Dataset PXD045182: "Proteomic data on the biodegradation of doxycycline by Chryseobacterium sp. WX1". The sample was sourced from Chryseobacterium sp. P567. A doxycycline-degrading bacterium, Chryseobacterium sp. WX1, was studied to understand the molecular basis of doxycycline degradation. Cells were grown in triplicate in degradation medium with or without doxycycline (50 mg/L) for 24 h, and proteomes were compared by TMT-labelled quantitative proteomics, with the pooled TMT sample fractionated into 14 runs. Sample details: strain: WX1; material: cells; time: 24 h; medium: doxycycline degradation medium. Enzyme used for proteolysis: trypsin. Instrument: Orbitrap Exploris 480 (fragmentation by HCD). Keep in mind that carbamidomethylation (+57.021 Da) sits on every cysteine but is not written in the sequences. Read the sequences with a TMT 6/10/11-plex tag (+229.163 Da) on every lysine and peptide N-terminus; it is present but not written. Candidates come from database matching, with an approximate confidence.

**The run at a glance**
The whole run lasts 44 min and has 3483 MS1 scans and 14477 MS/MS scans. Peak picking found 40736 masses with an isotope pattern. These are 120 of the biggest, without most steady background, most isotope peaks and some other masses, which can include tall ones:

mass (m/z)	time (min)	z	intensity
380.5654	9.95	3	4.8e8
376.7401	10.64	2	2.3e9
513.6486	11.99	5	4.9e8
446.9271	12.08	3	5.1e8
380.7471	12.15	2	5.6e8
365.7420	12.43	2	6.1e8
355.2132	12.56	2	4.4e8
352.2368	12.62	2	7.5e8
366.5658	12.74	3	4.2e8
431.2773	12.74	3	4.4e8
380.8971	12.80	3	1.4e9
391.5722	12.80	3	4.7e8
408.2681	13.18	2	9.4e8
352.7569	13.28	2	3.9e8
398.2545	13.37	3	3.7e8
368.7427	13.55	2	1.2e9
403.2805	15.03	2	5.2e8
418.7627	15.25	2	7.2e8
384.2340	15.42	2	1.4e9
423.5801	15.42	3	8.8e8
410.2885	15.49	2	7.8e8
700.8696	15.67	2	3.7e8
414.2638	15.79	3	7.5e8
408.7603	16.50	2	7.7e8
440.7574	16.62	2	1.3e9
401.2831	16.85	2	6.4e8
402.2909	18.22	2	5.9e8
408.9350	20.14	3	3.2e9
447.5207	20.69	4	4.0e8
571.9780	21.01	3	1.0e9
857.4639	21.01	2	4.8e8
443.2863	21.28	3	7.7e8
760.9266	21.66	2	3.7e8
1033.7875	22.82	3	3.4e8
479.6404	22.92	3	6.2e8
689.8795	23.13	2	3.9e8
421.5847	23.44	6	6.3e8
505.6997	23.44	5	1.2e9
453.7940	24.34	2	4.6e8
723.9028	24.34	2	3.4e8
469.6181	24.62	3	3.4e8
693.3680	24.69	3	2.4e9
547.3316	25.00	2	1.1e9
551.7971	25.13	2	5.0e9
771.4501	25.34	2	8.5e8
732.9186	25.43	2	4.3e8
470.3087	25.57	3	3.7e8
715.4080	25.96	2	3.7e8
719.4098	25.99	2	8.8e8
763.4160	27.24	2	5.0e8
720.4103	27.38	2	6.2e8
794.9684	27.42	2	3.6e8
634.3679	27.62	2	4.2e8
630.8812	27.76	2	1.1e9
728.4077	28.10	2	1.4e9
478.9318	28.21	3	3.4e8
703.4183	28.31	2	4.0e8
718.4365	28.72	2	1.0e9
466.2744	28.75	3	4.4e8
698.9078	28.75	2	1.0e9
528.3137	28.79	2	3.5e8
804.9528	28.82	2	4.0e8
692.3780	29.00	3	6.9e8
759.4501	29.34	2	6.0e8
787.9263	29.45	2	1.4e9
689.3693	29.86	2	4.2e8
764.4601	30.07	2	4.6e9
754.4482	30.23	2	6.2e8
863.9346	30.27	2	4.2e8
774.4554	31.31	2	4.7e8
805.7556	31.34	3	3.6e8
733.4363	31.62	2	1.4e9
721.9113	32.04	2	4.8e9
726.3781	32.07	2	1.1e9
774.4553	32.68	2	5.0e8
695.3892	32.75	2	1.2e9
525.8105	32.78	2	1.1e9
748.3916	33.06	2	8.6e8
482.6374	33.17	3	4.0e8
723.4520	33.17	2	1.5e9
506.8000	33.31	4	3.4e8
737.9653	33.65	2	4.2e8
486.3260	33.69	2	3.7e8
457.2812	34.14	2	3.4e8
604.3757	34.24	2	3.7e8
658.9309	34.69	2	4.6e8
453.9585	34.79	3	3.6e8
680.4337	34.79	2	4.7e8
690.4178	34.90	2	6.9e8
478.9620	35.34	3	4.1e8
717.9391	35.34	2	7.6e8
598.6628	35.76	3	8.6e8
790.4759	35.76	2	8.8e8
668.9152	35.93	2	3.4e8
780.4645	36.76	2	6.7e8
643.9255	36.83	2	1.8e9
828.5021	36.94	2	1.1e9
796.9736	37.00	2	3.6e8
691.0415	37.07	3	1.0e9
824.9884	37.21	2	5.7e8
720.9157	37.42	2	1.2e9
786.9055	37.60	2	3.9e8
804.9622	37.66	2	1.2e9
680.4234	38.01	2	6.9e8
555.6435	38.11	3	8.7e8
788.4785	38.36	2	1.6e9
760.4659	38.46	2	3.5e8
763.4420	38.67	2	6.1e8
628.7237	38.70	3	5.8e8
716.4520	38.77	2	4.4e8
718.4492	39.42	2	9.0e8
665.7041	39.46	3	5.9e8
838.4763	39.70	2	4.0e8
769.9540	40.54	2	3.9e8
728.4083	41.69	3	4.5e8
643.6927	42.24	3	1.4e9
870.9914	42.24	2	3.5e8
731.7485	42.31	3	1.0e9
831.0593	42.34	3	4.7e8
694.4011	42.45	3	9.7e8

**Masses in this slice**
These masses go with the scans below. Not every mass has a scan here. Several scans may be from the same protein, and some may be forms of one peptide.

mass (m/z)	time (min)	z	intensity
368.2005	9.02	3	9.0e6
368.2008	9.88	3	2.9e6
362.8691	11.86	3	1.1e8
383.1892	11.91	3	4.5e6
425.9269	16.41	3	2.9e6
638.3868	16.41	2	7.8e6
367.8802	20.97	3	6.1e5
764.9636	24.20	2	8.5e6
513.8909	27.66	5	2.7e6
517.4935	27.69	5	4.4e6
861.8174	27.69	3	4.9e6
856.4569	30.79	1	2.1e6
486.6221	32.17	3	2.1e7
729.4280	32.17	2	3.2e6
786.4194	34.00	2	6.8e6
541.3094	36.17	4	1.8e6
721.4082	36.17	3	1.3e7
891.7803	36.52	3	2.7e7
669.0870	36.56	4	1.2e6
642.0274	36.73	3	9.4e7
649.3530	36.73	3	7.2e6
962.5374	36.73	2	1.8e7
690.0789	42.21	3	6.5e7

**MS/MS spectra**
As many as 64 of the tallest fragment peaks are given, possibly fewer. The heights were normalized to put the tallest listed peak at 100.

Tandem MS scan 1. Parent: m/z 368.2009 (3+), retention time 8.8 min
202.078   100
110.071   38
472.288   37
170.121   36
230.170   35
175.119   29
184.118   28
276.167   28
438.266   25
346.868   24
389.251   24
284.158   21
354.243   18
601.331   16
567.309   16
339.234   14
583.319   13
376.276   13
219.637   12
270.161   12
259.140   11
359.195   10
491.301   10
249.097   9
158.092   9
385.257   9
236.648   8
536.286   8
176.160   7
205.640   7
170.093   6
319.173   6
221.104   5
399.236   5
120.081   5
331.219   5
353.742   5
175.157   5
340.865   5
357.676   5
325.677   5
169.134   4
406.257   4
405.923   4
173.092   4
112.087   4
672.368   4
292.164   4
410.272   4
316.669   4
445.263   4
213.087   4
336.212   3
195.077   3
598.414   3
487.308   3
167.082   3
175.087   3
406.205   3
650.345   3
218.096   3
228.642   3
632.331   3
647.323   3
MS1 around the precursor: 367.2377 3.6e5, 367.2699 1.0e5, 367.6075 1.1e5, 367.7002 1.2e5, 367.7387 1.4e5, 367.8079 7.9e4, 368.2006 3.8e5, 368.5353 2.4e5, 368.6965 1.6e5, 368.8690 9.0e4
Candidate: HAEM(+15.99)ITR
Reliability: 99%
Protein: a variant or close relative of Gfo/Idh/MocA family oxidoreductase (EG352_10395, A0AAD0YW37, Chryseobacterium indologenes)
Marked peaks: imm H = 110.07, y4-CH4SO = 472.29, cleaved tag = 230.17, y1 = 175.12, b1++ = 184.12, y2 = 276.17, b2 = 438.27, parent-CH4SO+++ = 346.87, y3 = 389.25, b3++ = 284.16, y5-CH4SO = 601.33, b3 = 567.31, a1 = 339.23, b2++ = 219.64, y2-NH3 = 259.14, y1-NH3 = 158.09, y4 = 536.29, b4++ = 357.68, imm R-NH3 = 112.09, y6-CH4SO = 672.37, a2 = 410.27, b4-CH4SO = 650.35, y5-H2O = 647.32

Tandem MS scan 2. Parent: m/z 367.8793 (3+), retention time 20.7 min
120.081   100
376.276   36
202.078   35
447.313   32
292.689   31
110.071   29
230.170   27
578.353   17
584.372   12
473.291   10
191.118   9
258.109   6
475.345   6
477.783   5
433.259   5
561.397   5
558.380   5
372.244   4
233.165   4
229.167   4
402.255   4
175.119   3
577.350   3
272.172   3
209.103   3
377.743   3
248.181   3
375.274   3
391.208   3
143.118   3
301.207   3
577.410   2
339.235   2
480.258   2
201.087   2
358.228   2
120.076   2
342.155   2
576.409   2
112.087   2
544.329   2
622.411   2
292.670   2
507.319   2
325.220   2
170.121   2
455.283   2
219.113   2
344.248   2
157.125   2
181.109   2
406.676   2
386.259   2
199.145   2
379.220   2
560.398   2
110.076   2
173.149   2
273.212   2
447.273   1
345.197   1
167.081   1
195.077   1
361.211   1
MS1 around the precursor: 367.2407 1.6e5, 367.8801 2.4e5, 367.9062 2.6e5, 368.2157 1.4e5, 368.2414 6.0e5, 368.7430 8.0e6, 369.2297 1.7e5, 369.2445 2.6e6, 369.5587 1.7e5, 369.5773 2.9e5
Candidate: unknown

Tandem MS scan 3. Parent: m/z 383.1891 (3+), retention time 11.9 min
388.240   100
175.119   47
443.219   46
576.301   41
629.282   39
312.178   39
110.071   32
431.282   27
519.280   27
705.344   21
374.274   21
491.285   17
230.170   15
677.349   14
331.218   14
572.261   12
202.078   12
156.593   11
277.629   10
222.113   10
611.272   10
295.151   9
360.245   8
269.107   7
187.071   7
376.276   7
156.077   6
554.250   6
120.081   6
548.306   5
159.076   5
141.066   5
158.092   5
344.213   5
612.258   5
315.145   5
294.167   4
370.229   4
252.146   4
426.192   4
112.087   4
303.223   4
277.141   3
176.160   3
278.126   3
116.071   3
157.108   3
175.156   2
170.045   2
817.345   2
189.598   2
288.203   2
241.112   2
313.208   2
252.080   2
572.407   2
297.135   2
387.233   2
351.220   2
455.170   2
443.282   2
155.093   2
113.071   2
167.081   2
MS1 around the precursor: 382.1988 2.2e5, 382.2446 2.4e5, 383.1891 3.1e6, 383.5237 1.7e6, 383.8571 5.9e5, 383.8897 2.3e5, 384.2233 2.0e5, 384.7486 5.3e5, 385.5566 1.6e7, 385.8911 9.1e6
Candidate: TGMGEMHR
Reliability: 99%
Protein: L-2-hydroxyglutarate oxidase (EU348_05095, A0A411DJQ6, Chryseobacterium indologenes)
Marked peaks: b2 = 388.24, y1 = 175.12, y3 = 443.22, b4 = 576.30, y5 = 629.28, y2 = 312.18, imm H = 110.07, b3 = 519.28, b5 = 705.34, a3 = 491.29, cleaved tag = 230.17, a5 = 677.35, b1 = 331.22, y4 = 572.26, y2++ = 156.59, y4-H2O++ = 277.63, y3++ = 222.11, y5-H2O = 611.27, y2-NH3 = 295.15, a2 = 360.25, int MH = 269.11, int GE = 187.07, y4-H2O = 554.25, a4 = 548.31, int GE-CO = 159.08, y1-NH3 = 158.09, y5-NH3 = 612.26, y5++ = 315.15, y2-H2O = 294.17, b2-H2O = 370.23, y3-NH3 = 426.19, imm R-NH3 = 112.09, a1 = 303.22, y1-H2O = 157.11, y7 = 817.35, int MH-CO = 241.11, int GEMH = 455.17

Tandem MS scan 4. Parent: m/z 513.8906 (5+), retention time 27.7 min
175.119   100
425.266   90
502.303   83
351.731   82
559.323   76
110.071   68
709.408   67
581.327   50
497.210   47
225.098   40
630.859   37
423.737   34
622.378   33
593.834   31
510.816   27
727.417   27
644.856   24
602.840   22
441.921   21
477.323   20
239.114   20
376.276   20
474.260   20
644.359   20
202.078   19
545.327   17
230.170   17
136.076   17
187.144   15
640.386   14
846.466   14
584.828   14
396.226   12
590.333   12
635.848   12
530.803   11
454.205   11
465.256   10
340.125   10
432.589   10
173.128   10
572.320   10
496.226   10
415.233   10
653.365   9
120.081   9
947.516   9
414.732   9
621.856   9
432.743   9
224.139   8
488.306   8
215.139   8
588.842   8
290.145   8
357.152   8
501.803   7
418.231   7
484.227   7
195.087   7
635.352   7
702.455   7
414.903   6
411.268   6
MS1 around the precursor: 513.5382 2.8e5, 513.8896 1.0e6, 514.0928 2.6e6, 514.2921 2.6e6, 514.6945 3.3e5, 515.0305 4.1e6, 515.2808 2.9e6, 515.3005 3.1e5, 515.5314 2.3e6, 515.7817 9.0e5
Candidate: not identified

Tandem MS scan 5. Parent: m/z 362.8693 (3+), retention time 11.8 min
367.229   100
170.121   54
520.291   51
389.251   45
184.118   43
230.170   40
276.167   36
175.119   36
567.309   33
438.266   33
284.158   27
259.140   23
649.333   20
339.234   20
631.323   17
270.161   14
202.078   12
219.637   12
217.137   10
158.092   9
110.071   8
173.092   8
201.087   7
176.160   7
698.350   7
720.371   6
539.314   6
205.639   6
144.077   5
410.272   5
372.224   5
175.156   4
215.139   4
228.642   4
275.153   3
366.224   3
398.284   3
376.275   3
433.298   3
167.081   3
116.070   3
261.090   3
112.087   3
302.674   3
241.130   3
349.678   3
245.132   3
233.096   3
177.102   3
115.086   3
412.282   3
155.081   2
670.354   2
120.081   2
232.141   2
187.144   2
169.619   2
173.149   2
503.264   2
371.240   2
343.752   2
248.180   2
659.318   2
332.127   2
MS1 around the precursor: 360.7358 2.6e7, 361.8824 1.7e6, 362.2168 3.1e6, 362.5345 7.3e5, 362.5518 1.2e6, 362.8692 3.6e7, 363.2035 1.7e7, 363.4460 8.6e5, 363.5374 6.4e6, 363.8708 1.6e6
Compared with scan 1, the neutral mass is about 15.99 Da lighter. The peaks in common include scan 1's b1++, b2, b2++, b3, b3++, y1, y2 and y3. Moved by the same mass, divided by the ion's charge: scan 1's b4++ to 349.68, y4 to 520.29.
Candidate: HAEMITR
Reliability: 99%
Protein: a variant or close relative of Gfo/Idh/MocA family oxidoreductase (EG352_10395, A0AAD0YW37, Chryseobacterium indologenes)
Marked peaks: b1 = 367.23, y4 = 520.29, y3 = 389.25, b1++ = 184.12, cleaved tag = 230.17, y2 = 276.17, y1 = 175.12, b3 = 567.31, b2 = 438.27, b3++ = 284.16, y2-NH3 = 259.14, y5 = 649.33, a1 = 339.23, y5-H2O = 631.32, b2++ = 219.64, int MI-CO = 217.14, y1-NH3 = 158.09, imm H = 110.07, int AE-CO = 173.09, int AE = 201.09, b4 = 698.35, y6 = 720.37, a3 = 539.31, a2 = 410.27, y3-NH3 = 372.22, int IT = 215.14, b3-H2O++ = 275.15, int EM = 261.09, imm R-NH3 = 112.09, b4++ = 349.68, int MI = 245.13, int EM-CO = 233.10, a4 = 670.35, int IT-CO = 187.14, y4-NH3 = 503.26, y3-H2O = 371.24, int AEM = 332.13

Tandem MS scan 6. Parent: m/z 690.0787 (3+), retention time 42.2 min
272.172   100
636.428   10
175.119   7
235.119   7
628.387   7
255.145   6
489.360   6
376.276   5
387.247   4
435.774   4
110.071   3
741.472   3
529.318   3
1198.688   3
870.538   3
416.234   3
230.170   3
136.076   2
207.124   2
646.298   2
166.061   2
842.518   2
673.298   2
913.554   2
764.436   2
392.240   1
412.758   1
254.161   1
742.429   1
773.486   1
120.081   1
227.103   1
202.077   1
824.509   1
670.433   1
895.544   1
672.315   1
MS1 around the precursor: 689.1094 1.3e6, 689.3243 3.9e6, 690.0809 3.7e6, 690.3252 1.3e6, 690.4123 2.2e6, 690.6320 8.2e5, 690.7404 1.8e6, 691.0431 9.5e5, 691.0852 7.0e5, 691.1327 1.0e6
Candidate: ADIVITALGDPHFLK
Reliability: 99%
Protein: Bifunctional protein FolD (folD, A0A1N7PNH1, Chryseobacterium gambrini)
Marked peaks: y3 = 636.43, b4 = 628.39, y2 = 489.36, y1 = 376.28, y4++ = 387.25, y5++ = 435.77, imm H = 110.07, b5 = 741.47, b3 = 529.32, b10 = 1198.69, y5 = 870.54, b2 = 416.23, cleaved tag = 230.17, b6 = 842.52, b7 = 913.55, y4 = 773.49, imm F = 120.08, b6-H2O = 824.51, b7-H2O = 895.54

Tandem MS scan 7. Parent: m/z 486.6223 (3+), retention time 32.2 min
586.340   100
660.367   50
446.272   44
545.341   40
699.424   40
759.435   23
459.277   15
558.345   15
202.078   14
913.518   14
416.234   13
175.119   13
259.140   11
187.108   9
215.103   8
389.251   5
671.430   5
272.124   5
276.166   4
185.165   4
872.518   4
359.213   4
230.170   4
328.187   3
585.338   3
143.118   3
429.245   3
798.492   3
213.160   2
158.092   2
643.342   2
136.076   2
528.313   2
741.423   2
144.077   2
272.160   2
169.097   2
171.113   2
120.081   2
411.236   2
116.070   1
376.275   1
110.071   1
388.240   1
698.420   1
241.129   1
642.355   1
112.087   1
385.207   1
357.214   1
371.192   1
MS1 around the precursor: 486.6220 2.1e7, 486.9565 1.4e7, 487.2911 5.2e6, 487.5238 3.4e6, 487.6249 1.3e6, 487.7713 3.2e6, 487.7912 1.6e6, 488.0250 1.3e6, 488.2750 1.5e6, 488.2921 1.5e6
Candidate: EGAVIVDVGITR
Reliability: 99%
Protein: Bifunctional protein FolD (folD, A0A1N7PNH1, Chryseobacterium gambrini)
Marked peaks: b4 = 586.34, y6 = 660.37, y4 = 446.27, y5 = 545.34, b5 = 699.42, y7 = 759.44, a3 = 459.28, a4 = 558.35, b7 = 913.52, b2 = 416.23, y1 = 175.12, y2-NH3 = 259.14, int VD-CO = 187.11, int VD = 215.10, y3 = 389.25, a5 = 671.43, int DVG = 272.12, y2 = 276.17, int VI-CO = 185.17, y8 = 872.52, b1 = 359.21, cleaved tag = 230.17, int IVD = 328.19, int AV-CO = 143.12, y4-NH3 = 429.25, b6 = 798.49, int VI = 213.16, y1-NH3 = 158.09, y6-NH3 = 643.34, y5-NH3 = 528.31, y7-H2O = 741.42, int GIT = 272.16, int AV = 171.11, a2 = 388.24, y6-H2O = 642.36, imm R-NH3 = 112.09, int DVGI = 385.21, int VDVG = 371.19

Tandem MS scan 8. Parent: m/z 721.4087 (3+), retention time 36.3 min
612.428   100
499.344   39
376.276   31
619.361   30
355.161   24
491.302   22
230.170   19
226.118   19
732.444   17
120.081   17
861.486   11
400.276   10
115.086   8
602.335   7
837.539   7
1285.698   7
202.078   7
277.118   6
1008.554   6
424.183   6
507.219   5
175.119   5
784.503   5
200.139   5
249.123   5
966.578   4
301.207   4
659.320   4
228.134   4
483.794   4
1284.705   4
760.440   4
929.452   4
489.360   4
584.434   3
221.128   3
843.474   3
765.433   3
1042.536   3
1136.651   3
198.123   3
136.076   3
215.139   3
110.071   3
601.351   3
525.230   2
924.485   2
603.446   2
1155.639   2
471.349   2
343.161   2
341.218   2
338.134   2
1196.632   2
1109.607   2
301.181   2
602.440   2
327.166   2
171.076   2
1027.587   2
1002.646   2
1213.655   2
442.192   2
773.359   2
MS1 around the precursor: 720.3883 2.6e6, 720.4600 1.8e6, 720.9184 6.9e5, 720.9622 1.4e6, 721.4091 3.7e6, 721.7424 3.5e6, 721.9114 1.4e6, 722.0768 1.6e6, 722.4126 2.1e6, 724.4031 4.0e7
Candidate: AVVIPQESTFEIQDK
Reliability: 99%
Protein: Efflux RND transporter periplasmic adaptor subunit (EU348_06045, A0A411DK79, Chryseobacterium indologenes)
Marked peaks: b4 = 612.43, b3 = 499.34, y1 = 376.28, y3 = 619.36, int PQE = 355.16, y2 = 491.30, cleaved tag = 230.17, int PQ = 226.12, y4 = 732.44, imm F = 120.08, y5 = 861.49, b2 = 400.28, y3-NH3 = 602.34, b6 = 837.54, int FE = 277.12, y6 = 1008.55, int TF = 249.12, b7 = 966.58, b1 = 301.21, b10-NH3 = 1284.71, a4 = 584.43, int TF-CO = 221.13, y5-H2O = 843.47, b9-H2O = 1136.65, int PQ-CO = 198.12, y3-H2O = 601.35, a3 = 471.35, y8 = 1196.63, y7 = 1109.61, y3-H2O++ = 301.18, int PQES = 442.19

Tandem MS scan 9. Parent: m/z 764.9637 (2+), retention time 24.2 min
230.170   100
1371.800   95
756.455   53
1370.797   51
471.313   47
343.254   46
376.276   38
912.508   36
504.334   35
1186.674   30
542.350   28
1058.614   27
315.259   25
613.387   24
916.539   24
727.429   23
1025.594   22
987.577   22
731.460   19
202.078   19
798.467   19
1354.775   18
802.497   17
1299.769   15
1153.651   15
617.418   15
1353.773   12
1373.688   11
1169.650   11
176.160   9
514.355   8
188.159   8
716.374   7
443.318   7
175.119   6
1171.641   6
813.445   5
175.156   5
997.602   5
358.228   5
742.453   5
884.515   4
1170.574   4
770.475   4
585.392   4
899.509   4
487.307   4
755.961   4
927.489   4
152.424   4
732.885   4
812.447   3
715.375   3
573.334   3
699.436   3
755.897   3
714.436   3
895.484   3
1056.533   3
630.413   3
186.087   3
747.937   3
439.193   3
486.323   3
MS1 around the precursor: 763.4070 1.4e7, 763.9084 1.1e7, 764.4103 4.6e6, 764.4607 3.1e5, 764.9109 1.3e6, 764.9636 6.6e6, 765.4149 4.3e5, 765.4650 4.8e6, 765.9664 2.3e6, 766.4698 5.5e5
Candidate: LQAANANIQK
Reliability: 99%
Protein: Efflux RND transporter periplasmic adaptor subunit (EU348_06045, A0A411DK79, Chryseobacterium indologenes)
Marked peaks: cleaved tag = 230.17, parent-NH3++ = 756.46, b2 = 471.31, b1 = 343.25, y1 = 376.28, b7 = 912.51, y2 = 504.33, y9 = 1186.67, b3 = 542.35, y8 = 1058.61, a1 = 315.26, b4 = 613.39, y6 = 916.54, b5 = 727.43, b8 = 1025.59, y7 = 987.58, y4 = 731.46, b6 = 798.47, y5 = 802.50, b9 = 1153.65, y3 = 617.42, y9-NH3 = 1169.65, a3 = 514.36, a2 = 443.32, a8 = 997.60, a7 = 884.52, a6 = 770.48, a4 = 585.39, y6-NH3 = 899.51, y2-NH3 = 487.31, parent-H2O++ = 755.96, a5 = 699.44, y4-NH3 = 714.44, b7-NH3 = 895.48, int AN = 186.09, y2-H2O = 486.32

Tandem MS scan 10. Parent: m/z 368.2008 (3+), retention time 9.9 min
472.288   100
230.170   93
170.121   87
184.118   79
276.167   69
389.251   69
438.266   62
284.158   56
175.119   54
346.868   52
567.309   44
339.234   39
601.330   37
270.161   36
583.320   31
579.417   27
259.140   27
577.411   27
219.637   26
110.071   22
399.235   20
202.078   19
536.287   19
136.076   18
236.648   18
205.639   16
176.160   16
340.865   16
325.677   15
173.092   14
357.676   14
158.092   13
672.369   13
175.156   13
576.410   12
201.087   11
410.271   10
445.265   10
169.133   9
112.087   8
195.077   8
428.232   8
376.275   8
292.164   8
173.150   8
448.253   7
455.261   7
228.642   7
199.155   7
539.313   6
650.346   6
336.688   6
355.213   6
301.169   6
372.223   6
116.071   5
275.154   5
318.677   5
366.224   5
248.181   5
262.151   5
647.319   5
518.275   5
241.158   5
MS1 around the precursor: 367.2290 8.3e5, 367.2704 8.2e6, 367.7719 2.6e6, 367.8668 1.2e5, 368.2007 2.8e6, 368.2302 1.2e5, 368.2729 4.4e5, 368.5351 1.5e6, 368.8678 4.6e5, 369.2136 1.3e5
Same precursor as scan 1. The peaks in common include that scan's b2++, b3, b3++, b4++, y1, y2, y3 and y4.
Candidate: HAEM(+15.99)ITR
Reliability: 99%
Protein: a variant or close relative of Gfo/Idh/MocA family oxidoreductase (EG352_10395, A0AAD0YW37, Chryseobacterium indologenes)
Marked peaks: y4-CH4SO = 472.29, cleaved tag = 230.17, b1++ = 184.12, y2 = 276.17, y3 = 389.25, b2 = 438.27, b3++ = 284.16, y1 = 175.12, parent-CH4SO+++ = 346.87, b3 = 567.31, a1 = 339.23, y5-CH4SO = 601.33, y2-NH3 = 259.14, b2++ = 219.64, imm H = 110.07, y4 = 536.29, int AE-CO = 173.09, b4++ = 357.68, y1-NH3 = 158.09, y6-CH4SO = 672.37, int AE = 201.09, a2 = 410.27, imm R-NH3 = 112.09, a3 = 539.31, b4-CH4SO = 650.35, y3-NH3 = 372.22, b3-H2O++ = 275.15, y5-H2O = 647.32, y4-H2O = 518.28

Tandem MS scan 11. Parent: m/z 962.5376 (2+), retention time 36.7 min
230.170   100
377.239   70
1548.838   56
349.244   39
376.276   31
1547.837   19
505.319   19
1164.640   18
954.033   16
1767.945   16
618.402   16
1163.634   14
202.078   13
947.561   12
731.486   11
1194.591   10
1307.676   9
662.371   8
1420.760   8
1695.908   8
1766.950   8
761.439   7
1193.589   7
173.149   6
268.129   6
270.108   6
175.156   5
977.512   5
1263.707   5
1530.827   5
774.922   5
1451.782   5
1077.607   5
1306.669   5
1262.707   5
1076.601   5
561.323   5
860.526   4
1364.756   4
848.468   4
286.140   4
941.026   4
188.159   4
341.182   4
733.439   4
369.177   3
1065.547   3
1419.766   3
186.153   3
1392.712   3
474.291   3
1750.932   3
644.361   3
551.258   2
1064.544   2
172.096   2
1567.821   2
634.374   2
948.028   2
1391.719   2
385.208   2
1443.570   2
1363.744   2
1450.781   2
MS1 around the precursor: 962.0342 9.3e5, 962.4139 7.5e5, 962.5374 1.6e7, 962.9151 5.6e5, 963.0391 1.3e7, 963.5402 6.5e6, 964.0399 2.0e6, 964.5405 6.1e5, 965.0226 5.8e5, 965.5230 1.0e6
Candidate: FPSTVSESELLEK
Reliability: 99%
Protein: Bifunctional protein FolD (folD, A0A1N7PNH1, Chryseobacterium gambrini)
Marked peaks: cleaved tag = 230.17, b1 = 377.24, a1 = 349.24, y1 = 376.28, y12 = 1547.84, y2 = 505.32, y8 isotope = 1164.64, y3 = 618.40, y8 = 1163.63, y6 = 947.56, y4 = 731.49, b4 = 662.37, b5 = 761.44, b9 = 1193.59, int PST-H2O = 268.13, b7 = 977.51, y9 isotope = 1263.71, y7 isotope = 1077.61, b10 = 1306.67, y9 = 1262.71, y7 = 1076.60, b3 = 561.32, y5 = 860.53, b6 = 848.47, int PST = 286.14, b8 isotope = 1065.55, b11 = 1419.77, b2 = 474.29, b4-H2O = 644.36, b8 = 1064.54, a4 = 634.37, int PSTV = 385.21, y10 = 1363.74, y11 = 1450.78

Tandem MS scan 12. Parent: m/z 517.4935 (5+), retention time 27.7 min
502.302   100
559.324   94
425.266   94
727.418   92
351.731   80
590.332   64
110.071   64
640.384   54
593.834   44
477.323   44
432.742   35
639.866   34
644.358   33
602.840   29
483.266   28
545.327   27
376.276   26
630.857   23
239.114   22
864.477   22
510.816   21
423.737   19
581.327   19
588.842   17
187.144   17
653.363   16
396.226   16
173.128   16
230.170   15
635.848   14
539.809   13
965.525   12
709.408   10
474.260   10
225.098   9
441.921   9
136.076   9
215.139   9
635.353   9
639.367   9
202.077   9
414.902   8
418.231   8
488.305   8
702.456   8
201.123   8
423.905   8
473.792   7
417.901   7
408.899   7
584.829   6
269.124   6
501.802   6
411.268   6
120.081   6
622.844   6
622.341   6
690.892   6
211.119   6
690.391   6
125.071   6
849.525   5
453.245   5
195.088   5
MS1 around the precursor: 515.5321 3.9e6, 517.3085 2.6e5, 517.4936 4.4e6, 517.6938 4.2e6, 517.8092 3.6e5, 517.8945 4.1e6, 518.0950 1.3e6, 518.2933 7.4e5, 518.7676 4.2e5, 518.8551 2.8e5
Candidate: KDFPGNSTVTLTHSYTK
Reliability: 99%
Protein: Bifunctional protein FolD (folD, A0A1N7PNH1, Chryseobacterium gambrini)
Marked peaks: b5++ = 502.30, b6++ = 559.32, b3++ = 425.27, y4 = 727.42, b2++ = 351.73, y8++ = 590.33, imm H = 110.07, y3 = 640.38, b7-H2O++ = 593.83, y2 = 477.32, y5++ = 432.74, y9++ = 639.87, b8-H2O++ = 644.36, b7++ = 602.84, y6++ = 483.27, y1 = 376.28, y9-H2O++ = 630.86, int TH = 239.11, y5 = 864.48, y5-H2O++ = 423.74, y8-H2O++ = 581.33, int TL-CO = 187.14, b8++ = 653.36, int TV-CO = 173.13, cleaved tag = 230.17, y7++ = 539.81, y6 = 965.53, y4-H2O = 709.41, y6-H2O++ = 474.26, int HS = 225.10, imm Y = 136.08, int TL = 215.14, b2 = 702.46, int TV = 201.12, b4++ = 473.79, int PGN = 269.12, imm F = 120.08, y10++ isotope = 690.89, int TH-CO = 211.12, y10++ = 690.39, b3 = 849.53, int TLTH = 453.25

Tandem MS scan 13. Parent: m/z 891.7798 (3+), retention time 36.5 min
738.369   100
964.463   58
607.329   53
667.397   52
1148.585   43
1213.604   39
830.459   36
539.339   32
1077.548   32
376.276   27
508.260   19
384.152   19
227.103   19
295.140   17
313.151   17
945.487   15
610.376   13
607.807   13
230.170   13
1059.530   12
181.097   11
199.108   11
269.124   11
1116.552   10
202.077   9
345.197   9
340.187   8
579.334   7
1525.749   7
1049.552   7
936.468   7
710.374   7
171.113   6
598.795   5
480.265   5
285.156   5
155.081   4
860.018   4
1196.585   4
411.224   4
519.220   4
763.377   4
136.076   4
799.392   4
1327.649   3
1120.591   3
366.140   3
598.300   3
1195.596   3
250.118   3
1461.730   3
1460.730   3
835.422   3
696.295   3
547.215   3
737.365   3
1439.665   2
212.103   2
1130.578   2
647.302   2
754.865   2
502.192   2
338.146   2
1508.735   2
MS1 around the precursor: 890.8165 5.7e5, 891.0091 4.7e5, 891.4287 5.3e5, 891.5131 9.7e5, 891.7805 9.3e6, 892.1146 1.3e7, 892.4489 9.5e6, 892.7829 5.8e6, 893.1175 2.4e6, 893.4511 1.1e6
Candidate: DYVMPELAPTNPGNDYGAYK
Reliability: 99%
Protein: Gfo/Idh/MocA family oxidoreductase (EG352_10395, A0AAD0YW37, Chryseobacterium indologenes)
Marked peaks: b4 = 738.37, b6 = 964.46, b3 = 607.33, y4 = 667.40, b8 = 1148.59, y9 = 1213.60, y5 = 830.46, y2 = 539.34, b7 = 1077.55, y1 = 376.28, b2 = 508.26, int PGND = 384.15, int PE = 227.10, int PTN-H2O = 295.14, int PTN = 313.15, y6 = 945.49, y3 = 610.38, cleaved tag = 230.17, y7 = 1059.53, int PT-H2O = 181.10, int PT = 199.11, int NPG = 269.12, y8 = 1116.55, b1 = 345.20, int PEL = 340.19, a3 = 579.33, y12 = 1525.75, a7 = 1049.55, a6 = 936.47, a4 = 710.37, int PT-CO = 171.11, y9-NH3++ = 598.80, a2 = 480.27, int PG = 155.08, y9-NH3 = 1196.59, int PELA = 411.22, y12++ = 763.38, imm Y = 136.08, y10 = 1327.65, a8 = 1120.59, y9-H2O++ = 598.30, y9-H2O = 1195.60, b11 isotope = 1461.73, b11 = 1460.73, b5 = 835.42, int PGNDY = 547.22, int NP = 212.10, b8-H2O = 1130.58, y12-NH3++ = 754.87

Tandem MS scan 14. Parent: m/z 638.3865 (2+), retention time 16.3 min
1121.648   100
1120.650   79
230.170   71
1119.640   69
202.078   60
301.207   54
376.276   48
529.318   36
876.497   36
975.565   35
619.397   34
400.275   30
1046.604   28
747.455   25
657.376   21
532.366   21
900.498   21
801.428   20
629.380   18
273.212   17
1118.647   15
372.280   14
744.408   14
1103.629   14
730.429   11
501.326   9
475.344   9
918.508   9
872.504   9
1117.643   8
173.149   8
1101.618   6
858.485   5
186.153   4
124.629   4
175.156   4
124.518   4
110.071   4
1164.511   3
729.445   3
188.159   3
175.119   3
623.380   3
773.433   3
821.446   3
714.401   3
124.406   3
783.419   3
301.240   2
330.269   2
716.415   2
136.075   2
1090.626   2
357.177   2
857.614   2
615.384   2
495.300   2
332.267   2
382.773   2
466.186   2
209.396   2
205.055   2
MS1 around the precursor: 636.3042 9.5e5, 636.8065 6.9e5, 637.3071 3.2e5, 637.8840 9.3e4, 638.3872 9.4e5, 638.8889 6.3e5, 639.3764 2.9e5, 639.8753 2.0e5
Candidate: AVEQSGVK
Reliability: 99%
Protein: NAD-dependent epimerase/dehydratase family protein (EU348_14745, A0A411DPS9, Chryseobacterium indologenes)
Marked peaks: cleaved tag = 230.17, b1 = 301.21, y1 = 376.28, b3 = 529.32, y6 = 876.50, y7 = 975.57, y4 = 619.40, b2 = 400.28, y5 = 747.46, b4 = 657.38, y3 = 532.37, b7 = 900.50, b6 = 801.43, parent-H2O++ = 629.38, a1 = 273.21, a2 = 372.28, b5 = 744.41, y5-NH3 = 730.43, a3 = 501.33, y2 = 475.34, a7 = 872.50, y6-H2O = 858.49, y5-H2O = 729.45, a6 = 773.43, b6-H2O = 783.42, a5 = 716.42, int VEQ = 357.18

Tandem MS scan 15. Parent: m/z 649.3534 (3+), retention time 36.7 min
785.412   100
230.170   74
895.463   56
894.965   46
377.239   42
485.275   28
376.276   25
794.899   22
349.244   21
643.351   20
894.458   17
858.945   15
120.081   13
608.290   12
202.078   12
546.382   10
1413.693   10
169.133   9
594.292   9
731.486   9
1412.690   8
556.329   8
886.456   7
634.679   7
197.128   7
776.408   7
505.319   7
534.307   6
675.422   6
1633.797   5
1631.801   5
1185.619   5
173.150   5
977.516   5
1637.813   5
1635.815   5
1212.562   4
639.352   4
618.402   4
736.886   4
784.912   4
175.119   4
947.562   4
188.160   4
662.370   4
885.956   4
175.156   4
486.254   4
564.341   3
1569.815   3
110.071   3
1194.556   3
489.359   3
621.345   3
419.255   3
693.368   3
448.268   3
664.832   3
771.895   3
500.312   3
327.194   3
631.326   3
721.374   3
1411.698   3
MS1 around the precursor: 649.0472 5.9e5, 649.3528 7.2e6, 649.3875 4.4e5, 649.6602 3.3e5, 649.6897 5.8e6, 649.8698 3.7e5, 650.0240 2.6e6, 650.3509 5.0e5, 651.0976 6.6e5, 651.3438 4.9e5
Relative to scan 11, this peptide measures about 21.98 Da heavier. The peaks in common include scan 11's b1, b4, b7, y1, y2, y3 and y4. Moved by the same mass: that scan's y8 to 1185.62, y12 to 1569.82.
Candidate: FPSTVSESELLEK + a sodium ion in place of a proton (+21.982 Da) (site open)
Reliability: 90%
Protein: Bifunctional protein FolD (folD, A0A1N7PNH1, Chryseobacterium gambrini)
Marked peaks: y12++ = 785.41, cleaved tag = 230.17, b1 = 377.24, y6++ = 485.28, y1 = 376.28, a1 = 349.24, parent-H2O+++ = 643.35, imm F = 120.08, y4 = 731.49, y12-H2O++ = 776.41, y2 = 505.32, y8 = 1185.62, b7 = 977.52, y3 = 618.40, y11++ = 736.89, b4 = 662.37, y12 = 1569.82, y10++ = 693.37

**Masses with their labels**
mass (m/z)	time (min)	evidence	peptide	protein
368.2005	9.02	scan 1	HAEM(+15.99)ITR	a variant or close relative of Gfo/Idh/MocA family oxidoreductase (A0AAD0YW37)
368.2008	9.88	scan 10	HAEM(+15.99)ITR	a variant or close relative of Gfo/Idh/MocA family oxidoreductase (A0AAD0YW37)
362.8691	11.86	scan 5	HAEMITR	a variant or close relative of Gfo/Idh/MocA family oxidoreductase (A0AAD0YW37)
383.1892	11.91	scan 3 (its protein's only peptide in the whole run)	TGMGEMHR	L-2-hydroxyglutarate oxidase (A0A411DJQ6) (rests on one peptide)
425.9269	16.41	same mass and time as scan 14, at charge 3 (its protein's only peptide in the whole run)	AVEQSGVK	NAD-dependent epimerase/dehydratase family protein (A0A411DPS9) (rests on one peptide)
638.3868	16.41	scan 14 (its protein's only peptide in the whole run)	AVEQSGVK	NAD-dependent epimerase/dehydratase family protein (A0A411DPS9) (rests on one peptide)
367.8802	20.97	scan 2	unassigned	-
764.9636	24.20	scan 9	LQAANANIQK	Efflux RND transporter periplasmic adaptor subunit (A0A411DK79)
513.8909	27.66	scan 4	unassigned	-
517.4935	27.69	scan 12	KDFPGNSTVTLTHSYTK	folD
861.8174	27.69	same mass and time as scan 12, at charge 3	KDFPGNSTVTLTHSYTK	folD
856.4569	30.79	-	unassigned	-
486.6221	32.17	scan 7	EGAVIVDVGITR	folD
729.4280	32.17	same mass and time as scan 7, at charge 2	EGAVIVDVGITR	folD
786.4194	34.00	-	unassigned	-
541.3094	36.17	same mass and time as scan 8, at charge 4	AVVIPQESTFEIQDK	Efflux RND transporter periplasmic adaptor subunit (A0A411DK79)
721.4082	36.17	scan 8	AVVIPQESTFEIQDK	Efflux RND transporter periplasmic adaptor subunit (A0A411DK79)
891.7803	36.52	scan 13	DYVMPELAPTNPGNDYGAYK	Gfo/Idh/MocA family oxidoreductase (A0AAD0YW37)
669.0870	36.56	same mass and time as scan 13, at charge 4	DYVMPELAPTNPGNDYGAYK	Gfo/Idh/MocA family oxidoreductase (A0AAD0YW37)
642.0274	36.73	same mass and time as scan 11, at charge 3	FPSTVSESELLEK	folD
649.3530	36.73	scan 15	FPSTVSESELLEK with a sodium ion in place of a proton (+21.982 Da); the site is not settled	folD
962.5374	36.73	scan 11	FPSTVSESELLEK	folD
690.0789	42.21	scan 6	ADIVITALGDPHFLK	folD

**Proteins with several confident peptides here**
- Scans 1, 5, 10 and 13: 2 peptides of Gfo/Idh/MocA family oxidoreductase (EG352_10395, A0AAD0YW37, Chryseobacterium indologenes) or of its close relatives.
- Scans 6, 7, 11, 12 and 15: 4 peptides of Bifunctional protein FolD (folD, A0A1N7PNH1, Chryseobacterium gambrini). These scans cover residues 69-81, 181-197, 206-220 and 226-237 of its 294 residues.
- Scans 8 and 9: 2 peptides of Efflux RND transporter periplasmic adaptor subunit (EU348_06045, A0A411DK79, Chryseobacterium indologenes). These scans cover residues 110-119 and 303-317 of its 386 residues.